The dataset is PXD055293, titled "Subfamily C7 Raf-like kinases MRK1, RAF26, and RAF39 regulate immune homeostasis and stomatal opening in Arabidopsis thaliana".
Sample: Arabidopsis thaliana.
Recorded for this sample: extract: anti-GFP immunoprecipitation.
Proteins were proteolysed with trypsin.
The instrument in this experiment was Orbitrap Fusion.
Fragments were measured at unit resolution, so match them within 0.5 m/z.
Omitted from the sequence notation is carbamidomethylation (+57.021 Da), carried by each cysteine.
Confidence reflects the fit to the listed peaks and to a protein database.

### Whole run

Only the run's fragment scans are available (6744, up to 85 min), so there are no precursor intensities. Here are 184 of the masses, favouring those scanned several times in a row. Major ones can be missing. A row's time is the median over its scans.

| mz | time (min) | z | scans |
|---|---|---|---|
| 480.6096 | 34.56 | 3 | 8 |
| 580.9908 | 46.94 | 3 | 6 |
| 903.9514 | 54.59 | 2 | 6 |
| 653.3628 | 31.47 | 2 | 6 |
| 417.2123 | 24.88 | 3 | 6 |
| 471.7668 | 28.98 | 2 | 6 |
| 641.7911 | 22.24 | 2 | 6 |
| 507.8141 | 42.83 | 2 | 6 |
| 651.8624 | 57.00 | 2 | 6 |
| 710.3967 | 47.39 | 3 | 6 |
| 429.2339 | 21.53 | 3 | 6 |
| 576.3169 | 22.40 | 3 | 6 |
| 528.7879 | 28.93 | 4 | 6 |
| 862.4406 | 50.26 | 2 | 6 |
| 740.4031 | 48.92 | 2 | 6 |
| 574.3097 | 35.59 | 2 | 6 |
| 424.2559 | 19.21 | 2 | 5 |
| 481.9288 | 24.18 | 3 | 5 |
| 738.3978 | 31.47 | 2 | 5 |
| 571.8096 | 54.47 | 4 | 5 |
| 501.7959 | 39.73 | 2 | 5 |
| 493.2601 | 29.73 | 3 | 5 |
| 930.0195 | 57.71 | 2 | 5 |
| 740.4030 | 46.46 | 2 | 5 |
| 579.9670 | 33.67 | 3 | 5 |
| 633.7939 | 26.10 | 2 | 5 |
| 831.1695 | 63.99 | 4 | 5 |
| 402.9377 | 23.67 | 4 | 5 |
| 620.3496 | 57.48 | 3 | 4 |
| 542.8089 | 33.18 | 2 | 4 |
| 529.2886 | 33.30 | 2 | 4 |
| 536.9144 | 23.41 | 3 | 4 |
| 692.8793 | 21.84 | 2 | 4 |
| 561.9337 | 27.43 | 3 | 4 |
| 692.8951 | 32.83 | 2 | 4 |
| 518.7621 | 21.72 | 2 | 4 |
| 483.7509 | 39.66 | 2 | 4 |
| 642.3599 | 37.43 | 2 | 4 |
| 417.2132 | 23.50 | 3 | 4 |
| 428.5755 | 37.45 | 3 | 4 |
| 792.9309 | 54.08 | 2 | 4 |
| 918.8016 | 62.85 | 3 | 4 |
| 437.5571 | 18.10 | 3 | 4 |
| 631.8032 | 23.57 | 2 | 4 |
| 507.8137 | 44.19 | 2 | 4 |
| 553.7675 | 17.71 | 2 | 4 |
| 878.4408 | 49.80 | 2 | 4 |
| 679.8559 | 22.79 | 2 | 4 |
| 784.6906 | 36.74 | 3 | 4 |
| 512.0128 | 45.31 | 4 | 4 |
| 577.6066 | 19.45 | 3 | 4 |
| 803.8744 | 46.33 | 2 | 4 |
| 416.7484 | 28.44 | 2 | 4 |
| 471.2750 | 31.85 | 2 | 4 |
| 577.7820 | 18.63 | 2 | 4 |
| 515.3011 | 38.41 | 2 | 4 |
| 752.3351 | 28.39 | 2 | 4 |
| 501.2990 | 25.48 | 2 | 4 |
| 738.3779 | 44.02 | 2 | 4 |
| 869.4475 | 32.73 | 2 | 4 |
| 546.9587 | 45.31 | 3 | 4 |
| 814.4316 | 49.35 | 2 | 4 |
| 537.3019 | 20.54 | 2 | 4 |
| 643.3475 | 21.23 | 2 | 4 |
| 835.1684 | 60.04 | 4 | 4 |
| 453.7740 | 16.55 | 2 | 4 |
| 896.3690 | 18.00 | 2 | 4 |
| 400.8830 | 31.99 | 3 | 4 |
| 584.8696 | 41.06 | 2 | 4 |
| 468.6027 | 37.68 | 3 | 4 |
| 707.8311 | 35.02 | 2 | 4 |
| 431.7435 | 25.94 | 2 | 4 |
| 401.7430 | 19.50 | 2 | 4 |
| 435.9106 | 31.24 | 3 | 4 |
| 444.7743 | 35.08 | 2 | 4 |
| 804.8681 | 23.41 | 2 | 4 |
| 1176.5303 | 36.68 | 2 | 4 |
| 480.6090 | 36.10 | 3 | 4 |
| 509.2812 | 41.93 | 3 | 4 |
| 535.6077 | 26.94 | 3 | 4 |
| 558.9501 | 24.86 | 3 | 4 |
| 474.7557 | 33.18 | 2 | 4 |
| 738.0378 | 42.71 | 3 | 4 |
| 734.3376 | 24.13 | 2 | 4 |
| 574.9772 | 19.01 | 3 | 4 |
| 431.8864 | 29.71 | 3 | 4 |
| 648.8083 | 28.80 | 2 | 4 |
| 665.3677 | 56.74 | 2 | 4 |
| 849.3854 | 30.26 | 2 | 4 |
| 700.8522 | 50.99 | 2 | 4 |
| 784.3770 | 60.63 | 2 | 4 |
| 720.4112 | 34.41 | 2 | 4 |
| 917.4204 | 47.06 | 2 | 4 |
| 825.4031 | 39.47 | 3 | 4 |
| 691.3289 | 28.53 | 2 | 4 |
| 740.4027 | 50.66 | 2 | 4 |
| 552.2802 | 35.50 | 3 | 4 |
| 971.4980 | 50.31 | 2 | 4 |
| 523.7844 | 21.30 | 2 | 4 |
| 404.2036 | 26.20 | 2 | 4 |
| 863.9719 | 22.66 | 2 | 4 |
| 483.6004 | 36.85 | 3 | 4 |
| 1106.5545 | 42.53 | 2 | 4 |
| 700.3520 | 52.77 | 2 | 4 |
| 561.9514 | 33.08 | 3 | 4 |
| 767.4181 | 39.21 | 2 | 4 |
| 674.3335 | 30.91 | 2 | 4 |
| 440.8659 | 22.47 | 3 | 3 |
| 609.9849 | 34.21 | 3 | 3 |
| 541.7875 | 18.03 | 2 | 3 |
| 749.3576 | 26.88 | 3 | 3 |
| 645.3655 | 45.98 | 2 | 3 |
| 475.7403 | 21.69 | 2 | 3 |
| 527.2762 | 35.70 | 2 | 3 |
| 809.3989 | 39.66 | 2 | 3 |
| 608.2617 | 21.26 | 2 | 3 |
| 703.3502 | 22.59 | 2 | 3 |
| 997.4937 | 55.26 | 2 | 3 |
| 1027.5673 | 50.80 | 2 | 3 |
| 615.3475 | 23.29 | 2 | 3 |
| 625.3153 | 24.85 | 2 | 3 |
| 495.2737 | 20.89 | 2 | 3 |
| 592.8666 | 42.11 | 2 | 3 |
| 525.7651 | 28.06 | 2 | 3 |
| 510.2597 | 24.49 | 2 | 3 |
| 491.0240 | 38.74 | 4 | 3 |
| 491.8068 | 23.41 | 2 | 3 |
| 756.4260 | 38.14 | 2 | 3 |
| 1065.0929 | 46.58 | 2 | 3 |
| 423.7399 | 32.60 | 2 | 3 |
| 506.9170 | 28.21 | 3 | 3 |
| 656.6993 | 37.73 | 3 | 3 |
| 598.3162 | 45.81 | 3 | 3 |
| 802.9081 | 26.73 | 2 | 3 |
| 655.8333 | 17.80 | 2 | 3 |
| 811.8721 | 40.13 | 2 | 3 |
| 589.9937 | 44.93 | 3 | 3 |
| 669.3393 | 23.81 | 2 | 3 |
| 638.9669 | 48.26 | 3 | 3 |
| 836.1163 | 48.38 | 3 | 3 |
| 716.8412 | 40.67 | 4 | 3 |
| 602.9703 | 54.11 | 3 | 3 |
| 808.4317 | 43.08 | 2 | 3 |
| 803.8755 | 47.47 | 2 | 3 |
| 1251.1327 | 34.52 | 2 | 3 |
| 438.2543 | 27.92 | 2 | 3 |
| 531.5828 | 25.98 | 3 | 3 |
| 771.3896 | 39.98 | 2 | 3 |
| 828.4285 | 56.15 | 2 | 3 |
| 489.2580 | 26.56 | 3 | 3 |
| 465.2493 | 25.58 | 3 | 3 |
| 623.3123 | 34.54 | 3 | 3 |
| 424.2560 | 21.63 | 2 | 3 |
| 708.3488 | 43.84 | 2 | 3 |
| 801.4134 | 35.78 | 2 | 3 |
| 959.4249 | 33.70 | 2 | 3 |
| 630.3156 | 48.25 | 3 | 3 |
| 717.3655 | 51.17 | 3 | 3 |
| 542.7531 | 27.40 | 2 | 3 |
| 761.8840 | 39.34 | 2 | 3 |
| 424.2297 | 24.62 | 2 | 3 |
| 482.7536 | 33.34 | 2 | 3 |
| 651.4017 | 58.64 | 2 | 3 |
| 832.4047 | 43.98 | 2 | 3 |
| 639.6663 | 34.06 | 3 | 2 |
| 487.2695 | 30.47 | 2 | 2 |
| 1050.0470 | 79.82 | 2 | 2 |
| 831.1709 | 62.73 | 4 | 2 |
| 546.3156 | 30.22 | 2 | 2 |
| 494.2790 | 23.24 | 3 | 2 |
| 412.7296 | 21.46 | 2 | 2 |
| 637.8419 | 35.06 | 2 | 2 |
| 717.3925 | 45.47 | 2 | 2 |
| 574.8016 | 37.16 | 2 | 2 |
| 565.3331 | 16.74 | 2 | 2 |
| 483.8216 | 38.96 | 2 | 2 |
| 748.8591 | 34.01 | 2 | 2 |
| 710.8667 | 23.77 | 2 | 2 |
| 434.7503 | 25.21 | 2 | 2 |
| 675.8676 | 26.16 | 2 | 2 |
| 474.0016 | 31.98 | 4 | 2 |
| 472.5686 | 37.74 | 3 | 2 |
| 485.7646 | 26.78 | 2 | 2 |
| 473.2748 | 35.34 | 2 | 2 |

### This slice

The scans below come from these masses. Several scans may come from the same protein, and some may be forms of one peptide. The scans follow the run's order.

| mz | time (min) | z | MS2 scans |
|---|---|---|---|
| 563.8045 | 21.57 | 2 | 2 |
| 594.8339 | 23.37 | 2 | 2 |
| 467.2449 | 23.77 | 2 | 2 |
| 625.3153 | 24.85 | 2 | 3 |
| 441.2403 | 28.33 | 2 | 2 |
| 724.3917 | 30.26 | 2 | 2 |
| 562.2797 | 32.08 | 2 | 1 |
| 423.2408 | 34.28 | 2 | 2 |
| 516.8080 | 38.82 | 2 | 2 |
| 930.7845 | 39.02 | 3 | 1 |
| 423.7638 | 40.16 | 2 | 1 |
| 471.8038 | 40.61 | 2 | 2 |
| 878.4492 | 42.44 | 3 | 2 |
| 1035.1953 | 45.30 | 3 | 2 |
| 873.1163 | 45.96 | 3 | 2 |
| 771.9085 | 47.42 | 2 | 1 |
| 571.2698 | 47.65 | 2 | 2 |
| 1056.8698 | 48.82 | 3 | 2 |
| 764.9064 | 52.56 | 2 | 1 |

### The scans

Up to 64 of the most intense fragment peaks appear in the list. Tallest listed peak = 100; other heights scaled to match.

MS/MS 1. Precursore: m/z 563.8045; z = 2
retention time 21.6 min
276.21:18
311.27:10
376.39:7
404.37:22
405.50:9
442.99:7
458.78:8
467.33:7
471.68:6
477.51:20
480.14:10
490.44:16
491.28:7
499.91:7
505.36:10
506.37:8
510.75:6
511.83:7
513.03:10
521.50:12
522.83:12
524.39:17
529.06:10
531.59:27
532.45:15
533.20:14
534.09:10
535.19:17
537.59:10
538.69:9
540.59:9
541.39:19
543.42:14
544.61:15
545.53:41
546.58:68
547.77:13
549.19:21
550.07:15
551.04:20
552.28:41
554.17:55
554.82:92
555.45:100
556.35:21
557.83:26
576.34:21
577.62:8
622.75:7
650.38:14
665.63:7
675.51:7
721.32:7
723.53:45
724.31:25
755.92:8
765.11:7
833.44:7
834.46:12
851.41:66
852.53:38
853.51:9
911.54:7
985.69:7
ID: FKQFVSQSR, 98%
Source protein: Presequence protease 1, chloroplastic/mitochondrial (PREP1, Q9LJL3) (or a close relative)
Peak assignments: b2 = 276.21, a3 = 376.39, b3 = 404.37, y8^2 = 490.44, prec-H2O^2 = 554.82, y5 = 576.34, b5 = 650.38, y6 = 723.53, y7-H2O = 833.44, y7-NH3 = 834.46, y7 = 851.41, y7 M+1 = 852.53

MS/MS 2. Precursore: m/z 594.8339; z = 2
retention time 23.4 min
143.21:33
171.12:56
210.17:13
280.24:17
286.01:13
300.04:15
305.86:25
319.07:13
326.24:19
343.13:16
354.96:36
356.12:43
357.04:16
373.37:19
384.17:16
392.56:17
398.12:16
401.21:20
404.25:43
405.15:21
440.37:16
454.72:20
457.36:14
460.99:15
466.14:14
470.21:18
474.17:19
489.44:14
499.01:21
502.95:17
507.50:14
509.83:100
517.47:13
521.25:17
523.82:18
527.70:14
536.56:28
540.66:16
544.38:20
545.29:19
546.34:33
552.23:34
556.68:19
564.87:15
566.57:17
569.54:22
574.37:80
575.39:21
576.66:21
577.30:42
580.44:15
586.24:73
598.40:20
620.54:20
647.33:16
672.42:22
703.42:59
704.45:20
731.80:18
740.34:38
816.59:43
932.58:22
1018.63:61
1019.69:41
ID: VASDIEGITKR, 99%
Source protein: Probable disease resistance RPP8-like protein 4 (RPP8L4, Q9FJK8) (or a close relative)
Peak assignments: a2 = 143.21, b2 = 171.12, y3 = 404.25, y9^2 = 509.83, y4 = 517.47, y5 = 574.37, y5 M+1 = 575.39, prec-H2O^2 = 586.24, b7 = 672.42, y6 = 703.42, y6 M+1 = 704.45, y7 = 816.59, y9 = 1018.63, y9 M+1 = 1019.69

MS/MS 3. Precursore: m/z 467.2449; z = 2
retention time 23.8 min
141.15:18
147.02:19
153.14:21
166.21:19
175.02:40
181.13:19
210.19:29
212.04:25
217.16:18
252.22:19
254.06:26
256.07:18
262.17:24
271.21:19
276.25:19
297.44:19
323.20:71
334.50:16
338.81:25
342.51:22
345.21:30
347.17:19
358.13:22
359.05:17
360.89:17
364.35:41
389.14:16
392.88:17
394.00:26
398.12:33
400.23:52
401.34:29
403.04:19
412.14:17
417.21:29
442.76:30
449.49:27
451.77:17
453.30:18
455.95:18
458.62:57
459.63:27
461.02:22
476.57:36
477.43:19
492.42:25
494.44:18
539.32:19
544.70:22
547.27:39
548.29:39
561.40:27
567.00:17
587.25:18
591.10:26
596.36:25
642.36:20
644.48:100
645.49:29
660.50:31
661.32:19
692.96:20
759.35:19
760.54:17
ID: MGTPALTSR, 55%
Source protein: Serine hydroxymethyltransferase 1, mitochondrial (SHM1, Q9SZJ5) (or a close relative), if the peptide is right
Peak assignments: y1 = 175.02, y2 or a3 = 262.17, prec-H2O^2 = 458.62, y4 = 476.57, y5 = 547.27, y6 = 644.48, y6 M+1 = 645.49, b8 = 759.35

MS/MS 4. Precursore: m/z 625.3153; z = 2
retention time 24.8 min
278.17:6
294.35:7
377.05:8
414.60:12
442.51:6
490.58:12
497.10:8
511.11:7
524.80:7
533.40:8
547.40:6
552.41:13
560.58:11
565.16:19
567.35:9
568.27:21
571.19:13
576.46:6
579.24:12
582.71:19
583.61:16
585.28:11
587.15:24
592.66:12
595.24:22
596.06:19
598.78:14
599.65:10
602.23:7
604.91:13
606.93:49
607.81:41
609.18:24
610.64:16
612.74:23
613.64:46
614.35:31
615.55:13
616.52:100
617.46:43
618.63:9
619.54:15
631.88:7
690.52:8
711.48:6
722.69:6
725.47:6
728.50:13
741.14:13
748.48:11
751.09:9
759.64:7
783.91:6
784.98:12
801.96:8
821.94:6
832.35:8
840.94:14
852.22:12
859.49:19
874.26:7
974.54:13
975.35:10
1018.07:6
ID: no peptide assigned

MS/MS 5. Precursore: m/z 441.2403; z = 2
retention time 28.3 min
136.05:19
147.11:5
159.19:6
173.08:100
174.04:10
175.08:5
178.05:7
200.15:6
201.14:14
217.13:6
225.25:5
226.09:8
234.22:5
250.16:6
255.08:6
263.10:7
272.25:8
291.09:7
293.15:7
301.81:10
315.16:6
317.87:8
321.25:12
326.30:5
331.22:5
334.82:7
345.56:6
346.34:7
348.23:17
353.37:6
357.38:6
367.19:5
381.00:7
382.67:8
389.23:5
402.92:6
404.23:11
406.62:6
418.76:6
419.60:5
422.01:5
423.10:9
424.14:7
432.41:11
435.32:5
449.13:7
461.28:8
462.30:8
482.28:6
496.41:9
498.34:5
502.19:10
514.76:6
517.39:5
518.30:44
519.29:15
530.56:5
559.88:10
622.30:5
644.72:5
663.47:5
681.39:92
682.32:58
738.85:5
ID: SLYGLGGSK, 98%
Source protein: Keratin, type II cytoskeletal 6A (KRT6A, P02538, Homo sapiens) (or a close relative), a common contaminant
Peak assignments: imm. Y = 136.05, y1 = 147.11, a2 = 173.08, b2 = 201.14, y2-NH3 = 217.13, y2 = 234.22, y3 = 291.09, y4-NH3 = 331.22, y4 = 348.23, prec-H2O^2 = 432.41, y5 = 461.28, y6 = 518.30, y6 M+1 = 519.29, y7 = 681.39

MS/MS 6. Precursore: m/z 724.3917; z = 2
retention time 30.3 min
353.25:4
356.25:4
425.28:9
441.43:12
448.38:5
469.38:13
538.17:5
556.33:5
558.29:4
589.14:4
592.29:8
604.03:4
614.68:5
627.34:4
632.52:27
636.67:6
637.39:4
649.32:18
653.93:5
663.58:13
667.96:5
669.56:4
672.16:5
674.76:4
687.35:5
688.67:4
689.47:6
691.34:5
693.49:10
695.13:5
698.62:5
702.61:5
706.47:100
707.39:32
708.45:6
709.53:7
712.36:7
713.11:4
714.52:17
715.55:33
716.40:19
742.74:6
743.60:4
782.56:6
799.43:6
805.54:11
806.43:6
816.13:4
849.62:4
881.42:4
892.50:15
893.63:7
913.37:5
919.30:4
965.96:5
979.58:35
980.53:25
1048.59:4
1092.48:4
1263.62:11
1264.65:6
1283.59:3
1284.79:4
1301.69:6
ID: AIGGGLSSVGGGSSTIK, 99%
Source protein: Keratin, type II cytoskeletal 6A (KRT6A, P02538, Homo sapiens) (or a close relative), a common contaminant
Peak assignments: b5 = 356.25, a6 = 441.43, y4 = 448.38, b6 = 469.38, b7 = 556.33, y6 = 592.29, y15^2 = 632.52, y7 = 649.32, y8 = 706.47, y8 M+1 = 707.39, a9 = 714.52, prec-H2O^2 = 715.55, b10 = 799.43, y9 = 805.54, y9 M+1 = 806.43, y10 = 892.50, y10 M+1 = 893.63, b12 = 913.37, y11 = 979.58, y11 M+1 = 980.53, y12 = 1092.48, y15 = 1263.62, y15 M+1 = 1264.65, b16-H2O = 1283.59, b16 = 1301.69

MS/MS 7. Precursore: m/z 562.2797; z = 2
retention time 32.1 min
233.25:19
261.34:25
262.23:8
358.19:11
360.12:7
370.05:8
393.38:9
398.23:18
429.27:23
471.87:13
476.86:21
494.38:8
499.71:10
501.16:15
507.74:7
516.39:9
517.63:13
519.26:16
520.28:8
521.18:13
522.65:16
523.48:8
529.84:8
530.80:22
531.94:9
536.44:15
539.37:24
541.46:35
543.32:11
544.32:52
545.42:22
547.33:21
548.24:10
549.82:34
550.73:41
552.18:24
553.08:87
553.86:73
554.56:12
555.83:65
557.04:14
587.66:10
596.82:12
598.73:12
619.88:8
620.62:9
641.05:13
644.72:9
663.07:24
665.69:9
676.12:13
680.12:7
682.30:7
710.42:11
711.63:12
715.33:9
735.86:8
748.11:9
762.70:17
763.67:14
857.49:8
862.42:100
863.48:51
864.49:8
ID: no confident match

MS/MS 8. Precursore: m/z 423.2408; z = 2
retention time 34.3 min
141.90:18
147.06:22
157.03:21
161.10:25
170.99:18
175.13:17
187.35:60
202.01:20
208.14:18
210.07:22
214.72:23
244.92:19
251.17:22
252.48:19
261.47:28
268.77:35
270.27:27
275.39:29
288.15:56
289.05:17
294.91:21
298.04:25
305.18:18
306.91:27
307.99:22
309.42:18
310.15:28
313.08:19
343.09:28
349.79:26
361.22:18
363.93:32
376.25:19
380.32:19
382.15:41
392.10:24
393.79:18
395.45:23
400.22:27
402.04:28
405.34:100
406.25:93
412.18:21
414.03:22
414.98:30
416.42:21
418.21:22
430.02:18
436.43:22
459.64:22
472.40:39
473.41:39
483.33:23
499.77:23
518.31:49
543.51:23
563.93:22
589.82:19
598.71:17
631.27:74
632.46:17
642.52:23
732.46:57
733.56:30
ID: none found

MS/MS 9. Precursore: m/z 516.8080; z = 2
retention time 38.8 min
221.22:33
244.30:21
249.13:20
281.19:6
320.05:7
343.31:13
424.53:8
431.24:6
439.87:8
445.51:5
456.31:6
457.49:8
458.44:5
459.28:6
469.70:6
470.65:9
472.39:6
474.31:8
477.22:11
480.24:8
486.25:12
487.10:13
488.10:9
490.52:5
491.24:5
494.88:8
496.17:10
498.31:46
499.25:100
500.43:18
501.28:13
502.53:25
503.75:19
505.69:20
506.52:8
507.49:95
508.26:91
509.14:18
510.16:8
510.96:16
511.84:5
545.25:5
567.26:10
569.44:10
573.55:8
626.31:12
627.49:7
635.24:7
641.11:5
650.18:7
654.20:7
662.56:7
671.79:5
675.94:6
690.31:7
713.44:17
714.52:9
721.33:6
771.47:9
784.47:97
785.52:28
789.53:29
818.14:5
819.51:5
ID: TFASGILVPK, 99%
Source protein: Glycerophosphodiester phosphodiesterase GDPDL1 (GDPDL1, Q7Y208) (or a close relative)
Peak assignments: a2 = 221.22, y2 = 244.30, b2 = 249.13, b3 = 320.05, y3 = 343.31, y4 = 456.31, prec-H2O^2 = 507.49, y5 = 569.44, y6 = 626.31, y6 M+1 = 627.49, b7 = 690.31, y7 = 713.44, y7 M+1 = 714.52, b8-H2O = 771.47, y8 = 784.47, y8 M+1 = 785.52, b8 = 789.53

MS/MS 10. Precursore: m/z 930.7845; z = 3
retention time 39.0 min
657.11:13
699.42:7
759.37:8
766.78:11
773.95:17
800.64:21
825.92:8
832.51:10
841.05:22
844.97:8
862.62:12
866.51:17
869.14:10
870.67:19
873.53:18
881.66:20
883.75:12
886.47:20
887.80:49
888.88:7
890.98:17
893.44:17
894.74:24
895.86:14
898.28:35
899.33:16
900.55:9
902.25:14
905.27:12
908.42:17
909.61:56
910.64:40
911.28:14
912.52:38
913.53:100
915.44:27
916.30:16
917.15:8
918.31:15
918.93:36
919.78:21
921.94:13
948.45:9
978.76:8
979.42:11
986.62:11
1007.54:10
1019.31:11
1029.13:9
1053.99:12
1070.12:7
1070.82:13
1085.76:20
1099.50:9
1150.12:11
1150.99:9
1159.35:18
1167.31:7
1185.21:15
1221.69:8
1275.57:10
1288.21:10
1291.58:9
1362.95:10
ID: unassigned

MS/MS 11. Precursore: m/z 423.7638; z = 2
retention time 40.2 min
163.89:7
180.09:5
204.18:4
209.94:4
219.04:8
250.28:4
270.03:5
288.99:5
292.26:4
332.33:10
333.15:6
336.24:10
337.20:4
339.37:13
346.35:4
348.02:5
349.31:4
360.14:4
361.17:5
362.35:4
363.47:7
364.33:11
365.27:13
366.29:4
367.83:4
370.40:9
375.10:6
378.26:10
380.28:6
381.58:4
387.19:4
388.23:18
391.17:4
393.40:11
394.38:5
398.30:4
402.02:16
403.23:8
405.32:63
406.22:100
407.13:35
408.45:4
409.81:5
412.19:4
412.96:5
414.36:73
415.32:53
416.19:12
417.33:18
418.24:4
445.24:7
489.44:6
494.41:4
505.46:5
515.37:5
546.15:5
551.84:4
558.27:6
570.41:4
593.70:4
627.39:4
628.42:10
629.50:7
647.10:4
ID: FALILNR, 80%
Source protein: Alpha-mannosidase 2 (GMII, Q9LFR0), if the peptide is right
Peak assignments: b2 = 219.04, b3 = 332.33, prec-H2O^2 = 414.36, b4 = 445.24, y4 = 515.37, b5 = 558.27, y5 = 628.42

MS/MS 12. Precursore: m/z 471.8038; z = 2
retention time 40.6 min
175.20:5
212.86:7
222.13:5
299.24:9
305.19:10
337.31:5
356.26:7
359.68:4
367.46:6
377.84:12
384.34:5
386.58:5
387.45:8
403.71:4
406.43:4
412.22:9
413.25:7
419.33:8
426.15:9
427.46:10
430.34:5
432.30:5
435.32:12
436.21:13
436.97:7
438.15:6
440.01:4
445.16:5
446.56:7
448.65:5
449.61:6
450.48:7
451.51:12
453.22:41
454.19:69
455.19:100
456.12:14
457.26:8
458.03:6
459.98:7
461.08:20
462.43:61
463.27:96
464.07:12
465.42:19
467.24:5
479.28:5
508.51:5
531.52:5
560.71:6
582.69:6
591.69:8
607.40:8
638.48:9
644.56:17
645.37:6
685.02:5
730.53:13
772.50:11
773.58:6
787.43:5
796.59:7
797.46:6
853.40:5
ID: GLQLILGTK, 45%
Source protein: UDP-glucose:glycoprotein glucosyltransferase (UGGT, Q0WL80), if the peptide is right
Peak assignments: b3 = 299.24, y3 = 305.19, y7-H2O^2 = 377.84, a4 = 384.34, b4 = 412.22, prec-H2O^2 = 463.27, b6 = 638.48, y6 = 644.56, y6 M+1 = 645.37, y7 = 772.50, y7 M+1 = 773.58, b8 = 796.59

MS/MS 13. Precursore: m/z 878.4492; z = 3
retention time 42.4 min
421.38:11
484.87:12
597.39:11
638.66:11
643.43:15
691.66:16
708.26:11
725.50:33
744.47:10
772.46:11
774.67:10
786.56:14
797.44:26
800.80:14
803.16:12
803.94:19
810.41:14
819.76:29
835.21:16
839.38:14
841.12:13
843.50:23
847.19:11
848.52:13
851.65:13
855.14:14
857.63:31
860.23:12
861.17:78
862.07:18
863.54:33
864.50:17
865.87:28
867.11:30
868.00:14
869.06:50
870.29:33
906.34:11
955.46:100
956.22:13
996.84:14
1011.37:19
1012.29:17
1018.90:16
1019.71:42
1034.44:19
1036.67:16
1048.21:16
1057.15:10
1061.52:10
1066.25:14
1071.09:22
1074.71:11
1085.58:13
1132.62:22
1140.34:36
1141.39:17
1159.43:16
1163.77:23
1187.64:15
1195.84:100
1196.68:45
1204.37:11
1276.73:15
ID: ILQELQPHDGNILQM(ox)DESALQPK, 99%
Source protein: Probable disease resistance RPP8-like protein 4 (RPP8L4, Q9FJK8)
Peak assignments: b5 = 597.39, y11^2 = 638.66, y6 = 643.43, b6 = 725.50, y7 = 772.46, b14^2 = 800.80, y16^2 = 906.34, y18^2 = 1018.90, y9 = 1034.44, y20^2 = 1140.34, b21^2 = 1195.84, y21^2 = 1204.37

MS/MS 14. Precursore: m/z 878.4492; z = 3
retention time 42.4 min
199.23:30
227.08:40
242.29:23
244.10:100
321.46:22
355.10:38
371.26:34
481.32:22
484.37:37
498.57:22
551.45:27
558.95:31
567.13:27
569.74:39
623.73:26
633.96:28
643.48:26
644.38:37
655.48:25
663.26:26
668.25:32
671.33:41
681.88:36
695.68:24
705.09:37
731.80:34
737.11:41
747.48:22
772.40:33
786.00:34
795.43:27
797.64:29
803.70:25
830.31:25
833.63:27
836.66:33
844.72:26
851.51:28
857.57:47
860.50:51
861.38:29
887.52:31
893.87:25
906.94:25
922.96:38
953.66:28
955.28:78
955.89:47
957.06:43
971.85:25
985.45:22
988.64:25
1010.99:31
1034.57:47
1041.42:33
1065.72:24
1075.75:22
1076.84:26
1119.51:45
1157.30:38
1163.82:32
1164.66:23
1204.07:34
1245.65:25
Same precursor as scan 13 and at about the same time. The peaks in common include scan 13's y6, y7, y9 and y21^2.
ID: ILQELQPHDGNILQM(ox)DESALQPK, 90%
Source protein: Probable disease resistance RPP8-like protein 4 (RPP8L4, Q9FJK8)
Peak assignments: a2 = 199.23, b2 = 227.08, y2 = 244.10, b3 = 355.10, b4 = 484.37, b11^2 = 623.73, y6 = 643.48, y7 = 772.40, y8 = 887.52, y17^2 = 955.28, y9 = 1034.57, y19^2 = 1075.75, y21^2 = 1204.07, b11 = 1245.65

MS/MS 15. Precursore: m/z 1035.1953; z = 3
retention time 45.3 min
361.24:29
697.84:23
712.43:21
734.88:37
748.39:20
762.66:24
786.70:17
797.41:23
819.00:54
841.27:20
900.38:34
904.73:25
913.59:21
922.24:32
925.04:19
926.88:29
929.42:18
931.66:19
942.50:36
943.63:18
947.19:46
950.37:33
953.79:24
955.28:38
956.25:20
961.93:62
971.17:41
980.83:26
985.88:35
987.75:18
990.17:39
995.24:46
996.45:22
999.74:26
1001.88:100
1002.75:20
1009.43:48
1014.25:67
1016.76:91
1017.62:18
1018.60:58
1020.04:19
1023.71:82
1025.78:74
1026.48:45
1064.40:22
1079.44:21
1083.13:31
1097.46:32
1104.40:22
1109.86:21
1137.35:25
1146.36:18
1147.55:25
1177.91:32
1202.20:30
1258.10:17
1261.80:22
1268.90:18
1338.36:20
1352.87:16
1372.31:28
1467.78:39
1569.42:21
ID: VRGEEEIPDGAVAVLTPDM(ox)PDVLSHVSVR, 90%
Source protein: Alpha-glucan water dikinase 1, chloroplastic (GWD1, Q9SAC6)
Peak assignments: y3 = 361.24, y7 = 797.41, b16^2 = 819.00, y15^2 = 841.27, b18^2 = 925.04, y17^2 = 926.88, y27^3 = 950.37, b10-H2O = 1064.40, y21^2 = 1097.46, b21^2 = 1104.40, y22^2 = 1146.36, y24-H2O^2 = 1258.10, b26^2 = 1372.31, y13 = 1467.78

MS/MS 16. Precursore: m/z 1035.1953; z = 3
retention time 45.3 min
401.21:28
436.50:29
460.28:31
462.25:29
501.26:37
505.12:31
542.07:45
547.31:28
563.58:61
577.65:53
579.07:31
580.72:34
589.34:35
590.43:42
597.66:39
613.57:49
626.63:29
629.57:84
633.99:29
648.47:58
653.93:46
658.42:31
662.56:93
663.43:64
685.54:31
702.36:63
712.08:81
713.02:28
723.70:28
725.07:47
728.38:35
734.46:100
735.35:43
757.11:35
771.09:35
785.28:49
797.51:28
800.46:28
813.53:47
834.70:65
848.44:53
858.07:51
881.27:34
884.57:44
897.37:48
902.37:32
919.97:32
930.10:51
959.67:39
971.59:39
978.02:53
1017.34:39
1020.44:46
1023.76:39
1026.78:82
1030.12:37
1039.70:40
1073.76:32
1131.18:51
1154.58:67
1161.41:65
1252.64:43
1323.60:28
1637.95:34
ID: VRGEEEIPDGAVAVLTPDM(ox)PDVLSHVSVR, 90%
Source protein: Alpha-glucan water dikinase 1, chloroplastic (GWD1, Q9SAC6)
Peak assignments: y4 = 460.28, b12^2 = 626.63, b13^2 = 662.56, b14^2 = 712.08, y14^2 = 785.28, y7 = 797.51, b7 = 813.53, b12 = 1252.64, b13 = 1323.60

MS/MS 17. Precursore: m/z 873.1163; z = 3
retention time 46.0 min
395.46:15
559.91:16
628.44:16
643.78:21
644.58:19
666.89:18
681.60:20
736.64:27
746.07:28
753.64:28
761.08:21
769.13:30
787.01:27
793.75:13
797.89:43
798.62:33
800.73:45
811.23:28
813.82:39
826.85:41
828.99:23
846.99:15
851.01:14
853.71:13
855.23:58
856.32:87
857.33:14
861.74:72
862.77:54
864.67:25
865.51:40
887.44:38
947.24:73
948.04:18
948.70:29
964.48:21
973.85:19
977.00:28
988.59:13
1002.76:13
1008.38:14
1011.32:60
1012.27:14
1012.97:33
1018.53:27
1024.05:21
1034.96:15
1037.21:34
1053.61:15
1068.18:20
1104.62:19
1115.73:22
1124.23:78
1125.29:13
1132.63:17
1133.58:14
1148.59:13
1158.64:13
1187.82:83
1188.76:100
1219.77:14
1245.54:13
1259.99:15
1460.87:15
Compared with scan 13, this peptide measures about 16.00 Da lighter. Recurring here: scan 13's b14^2. Moved by the same mass, divided by the ion's charge: scan 13's b21^2 to 1187.82, y9 to 1018.53, y18^2 to 1011.32.
ID: ILQELQPHDGNILQMDESALQPK, 90%
Source protein: Probable disease resistance RPP8-like protein 4 (RPP8L4, Q9FJK8)
Peak assignments: b13^2 = 736.64, y21^3 = 797.89, b14^2 = 800.73, y8 = 887.44, y17^2 = 947.24, y18^2 = 1011.32, y9 = 1018.53, b21^2 = 1187.82, b11 = 1245.54

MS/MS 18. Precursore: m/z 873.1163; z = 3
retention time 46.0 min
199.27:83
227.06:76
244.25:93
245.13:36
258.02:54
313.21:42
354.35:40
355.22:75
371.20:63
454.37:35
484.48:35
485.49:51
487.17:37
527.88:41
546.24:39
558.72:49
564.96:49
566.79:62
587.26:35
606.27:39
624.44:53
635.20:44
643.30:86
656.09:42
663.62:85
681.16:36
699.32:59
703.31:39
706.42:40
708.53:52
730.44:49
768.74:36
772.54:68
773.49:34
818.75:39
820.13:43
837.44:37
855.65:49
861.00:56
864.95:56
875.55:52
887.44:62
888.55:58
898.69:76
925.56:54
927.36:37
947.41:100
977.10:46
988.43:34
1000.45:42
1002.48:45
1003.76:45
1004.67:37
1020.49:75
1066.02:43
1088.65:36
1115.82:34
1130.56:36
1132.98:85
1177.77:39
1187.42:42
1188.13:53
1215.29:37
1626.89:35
Against scan 14, the neutral mass is about 16.00 Da lighter. Recurring here: scan 14's b2, b3, y2, y6 and y8. Shifted by that mass, divided by the ion's charge: scan 14's y17^2 to 947.41.
ID: ILQELQPHDGNILQMDESALQPK, 99%
Source protein: Probable disease resistance RPP8-like protein 4 (RPP8L4, Q9FJK8)
Peak assignments: a2 = 199.27, b2 = 227.06, y2 = 244.25, b3 = 355.22, y4 = 485.49, y6 = 643.30, y7 or y14^2 = 772.54, y8 = 887.44, y16^2 = 898.69, y17^2 = 947.41, b17^2 = 988.43

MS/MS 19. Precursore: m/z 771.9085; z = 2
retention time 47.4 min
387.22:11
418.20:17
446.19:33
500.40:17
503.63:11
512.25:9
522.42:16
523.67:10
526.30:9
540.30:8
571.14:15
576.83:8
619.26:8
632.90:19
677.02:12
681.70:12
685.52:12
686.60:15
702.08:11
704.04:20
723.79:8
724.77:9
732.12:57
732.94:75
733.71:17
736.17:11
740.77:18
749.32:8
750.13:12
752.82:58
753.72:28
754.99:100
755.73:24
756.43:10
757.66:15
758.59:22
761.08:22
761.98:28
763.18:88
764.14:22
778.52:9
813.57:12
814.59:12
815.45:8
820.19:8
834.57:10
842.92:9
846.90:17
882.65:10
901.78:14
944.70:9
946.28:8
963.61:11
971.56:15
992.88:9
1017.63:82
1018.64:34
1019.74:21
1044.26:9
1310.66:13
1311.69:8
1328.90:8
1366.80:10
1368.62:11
ID: YCSLHPVDLAIVR, 55%
Source protein: Protein LURP-one-related 1 (At1g33840, Q9LQ36), if the peptide is right
Peak assignments: y3 = 387.22, y6 = 686.60, prec-H2O^2 = 763.18, y8 = 882.65, b12 = 1368.62

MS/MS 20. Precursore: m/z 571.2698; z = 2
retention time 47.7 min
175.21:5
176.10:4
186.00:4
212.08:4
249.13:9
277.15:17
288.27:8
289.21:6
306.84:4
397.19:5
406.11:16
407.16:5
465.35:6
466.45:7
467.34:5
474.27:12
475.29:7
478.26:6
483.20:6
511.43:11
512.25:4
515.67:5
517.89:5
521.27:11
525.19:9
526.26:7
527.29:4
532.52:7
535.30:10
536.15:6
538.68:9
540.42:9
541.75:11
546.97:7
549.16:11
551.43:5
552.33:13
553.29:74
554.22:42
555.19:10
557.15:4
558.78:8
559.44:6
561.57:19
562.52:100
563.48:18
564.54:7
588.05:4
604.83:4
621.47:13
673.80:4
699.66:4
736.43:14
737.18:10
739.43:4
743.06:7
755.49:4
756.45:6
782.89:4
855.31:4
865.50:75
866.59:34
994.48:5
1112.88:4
ID: FEEDFWIR, 99%
Source protein: Probable disease resistance RPP8-like protein 4 (RPP8L4, Q9FJK8) (or a close relative)
Peak assignments: y1 = 175.21, a2 = 249.13, b2 = 277.15, y2 = 288.27, b3 = 406.11, b3 M+1 = 407.16, y3 = 474.27, b4 = 521.27, prec-H2O^2 = 562.52, y4 = 621.47, y5 = 736.43, y6 = 865.50, y6 M+1 = 866.59, y7 = 994.48

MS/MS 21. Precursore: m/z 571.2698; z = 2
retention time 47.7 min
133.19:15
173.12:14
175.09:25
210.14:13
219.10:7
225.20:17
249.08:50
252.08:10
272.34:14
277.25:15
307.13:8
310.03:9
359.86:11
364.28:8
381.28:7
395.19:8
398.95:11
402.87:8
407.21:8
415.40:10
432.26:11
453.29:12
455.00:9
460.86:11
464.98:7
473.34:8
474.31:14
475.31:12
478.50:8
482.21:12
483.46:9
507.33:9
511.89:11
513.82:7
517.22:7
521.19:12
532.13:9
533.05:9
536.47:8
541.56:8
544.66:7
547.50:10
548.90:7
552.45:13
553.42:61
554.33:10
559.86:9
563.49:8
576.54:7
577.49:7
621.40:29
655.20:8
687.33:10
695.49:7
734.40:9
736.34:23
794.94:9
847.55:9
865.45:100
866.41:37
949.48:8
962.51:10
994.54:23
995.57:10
Same precursor as scan 20 and at about the same time. The peaks in common include scan 20's b2, b4, y1, y3, y4, y5, y6 and y7.
ID: FEEDFWIR, 99%
Source protein: Probable disease resistance RPP8-like protein 4 (RPP8L4, Q9FJK8) (or a close relative)
Peak assignments: y1 = 175.09, a2 = 249.08, b2 = 277.25, y3 = 474.31, b4 = 521.19, y4 = 621.40, y5 = 736.34, y6 = 865.45, y6 M+1 = 866.41, b7-H2O = 949.48, y7 = 994.54, y7 M+1 = 995.57

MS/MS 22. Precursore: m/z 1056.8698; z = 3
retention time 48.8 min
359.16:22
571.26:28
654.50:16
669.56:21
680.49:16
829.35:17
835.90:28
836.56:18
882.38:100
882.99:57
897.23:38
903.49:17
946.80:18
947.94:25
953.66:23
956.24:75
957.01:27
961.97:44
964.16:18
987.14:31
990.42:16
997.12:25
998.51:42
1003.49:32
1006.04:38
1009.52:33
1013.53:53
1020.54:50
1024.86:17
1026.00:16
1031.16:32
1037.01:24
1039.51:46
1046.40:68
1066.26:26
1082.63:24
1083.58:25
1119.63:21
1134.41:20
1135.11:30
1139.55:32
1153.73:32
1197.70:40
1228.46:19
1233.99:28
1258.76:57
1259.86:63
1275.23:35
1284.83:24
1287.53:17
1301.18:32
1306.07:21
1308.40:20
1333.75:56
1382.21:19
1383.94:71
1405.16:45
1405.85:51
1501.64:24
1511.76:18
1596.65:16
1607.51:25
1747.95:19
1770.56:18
ID: FANAVVINKDSVFPNSDSFLTGQTNVVER, 90%
Source protein: Glycerophosphodiester phosphodiesterase GDPDL1 (GDPDL1, Q7Y208)
Peak assignments: y6^2 = 359.16, b8 = 829.35, y16^2 = 882.38, b18^2 = 953.66, y17^2 = 956.24, y9 = 1003.49, b20^2 = 1083.58, b21^2 = 1134.41, b22-H2O^2 = 1153.73, b12 = 1258.76, y24^2 = 1333.75, b26^2 = 1383.94, b13 = 1405.85, y28^2 = 1511.76

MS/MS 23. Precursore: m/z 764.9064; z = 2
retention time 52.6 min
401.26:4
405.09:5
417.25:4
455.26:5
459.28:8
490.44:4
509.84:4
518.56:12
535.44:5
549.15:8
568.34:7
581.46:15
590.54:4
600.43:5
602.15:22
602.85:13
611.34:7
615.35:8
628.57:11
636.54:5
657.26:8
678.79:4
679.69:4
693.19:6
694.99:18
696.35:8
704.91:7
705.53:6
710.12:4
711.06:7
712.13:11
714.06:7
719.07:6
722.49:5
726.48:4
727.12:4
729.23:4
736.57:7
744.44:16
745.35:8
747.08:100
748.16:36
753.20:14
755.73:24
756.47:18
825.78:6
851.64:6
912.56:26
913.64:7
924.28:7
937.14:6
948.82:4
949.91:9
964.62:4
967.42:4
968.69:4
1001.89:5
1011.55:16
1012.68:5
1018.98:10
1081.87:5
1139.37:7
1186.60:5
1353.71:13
ID: none found

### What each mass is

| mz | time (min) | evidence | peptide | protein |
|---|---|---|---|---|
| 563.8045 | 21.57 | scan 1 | FKQFVSQSR | PREP1 (or a close relative) |
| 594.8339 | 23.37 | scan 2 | VASDIEGITKR | RPP8L4 (or a close relative) |
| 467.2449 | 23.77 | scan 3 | MGTPALTSR (uncertain) | SHM1 (or a close relative), if the peptide is right |
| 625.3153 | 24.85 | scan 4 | unlabelled | - |
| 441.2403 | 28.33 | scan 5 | SLYGLGGSK | KRT6A of Homo sapiens (or a close relative), a contaminant |
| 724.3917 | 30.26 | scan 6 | AIGGGLSSVGGGSSTIK | KRT6A of Homo sapiens (or a close relative), a contaminant |
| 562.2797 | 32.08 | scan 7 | unlabelled | - |
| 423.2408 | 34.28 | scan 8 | unlabelled | - |
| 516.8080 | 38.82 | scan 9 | TFASGILVPK | GDPDL1 (or a close relative) |
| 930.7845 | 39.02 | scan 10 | unlabelled | - |
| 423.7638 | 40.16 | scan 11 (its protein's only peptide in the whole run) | FALILNR (uncertain) | GMII, if the peptide is right (rests on one peptide) |
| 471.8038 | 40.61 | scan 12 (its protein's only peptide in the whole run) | GLQLILGTK (only a guess) | UGGT, if the peptide is right (rests on one peptide) |
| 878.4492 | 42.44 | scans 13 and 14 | ILQELQPHDGNILQM(ox)DESALQPK | RPP8L4 |
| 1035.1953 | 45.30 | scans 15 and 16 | VRGEEEIPDGAVAVLTPDM(ox)PDVLSHVSVR | GWD1 |
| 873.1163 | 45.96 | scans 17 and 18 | ILQELQPHDGNILQMDESALQPK | RPP8L4 |
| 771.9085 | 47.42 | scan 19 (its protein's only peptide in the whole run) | YCSLHPVDLAIVR (uncertain) | At1g33840, if the peptide is right (rests on one peptide) |
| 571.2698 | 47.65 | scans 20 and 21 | FEEDFWIR | RPP8L4 (or a close relative) |
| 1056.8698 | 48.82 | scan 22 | FANAVVINKDSVFPNSDSFLTGQTNVVER | GDPDL1 |
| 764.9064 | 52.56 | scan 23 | unlabelled | - |

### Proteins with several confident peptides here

- Scans 2, 13, 14, 17, 18, 20 and 21: 3 peptides of Probable disease resistance RPP8-like protein 4 (RPP8L4, Q9FJK8). These scans cover residues 108-118, 236-258 and 560-567 of its 908 residues. 2 of the peptides could also come from a close relative.
- Scans 5 and 6: 2 peptides of Keratin, type II cytoskeletal 6A (KRT6A, P02538, Homo sapiens), a common contaminant. These scans cover residues 60-68 and 534-550 of its 564 residues.
- Scans 9 and 22: 2 peptides of Glycerophosphodiester phosphodiesterase GDPDL1 (GDPDL1, Q7Y208). These scans cover residues 263-272 and 584-612 of its 763 residues. 1 of the peptides could also come from a close relative.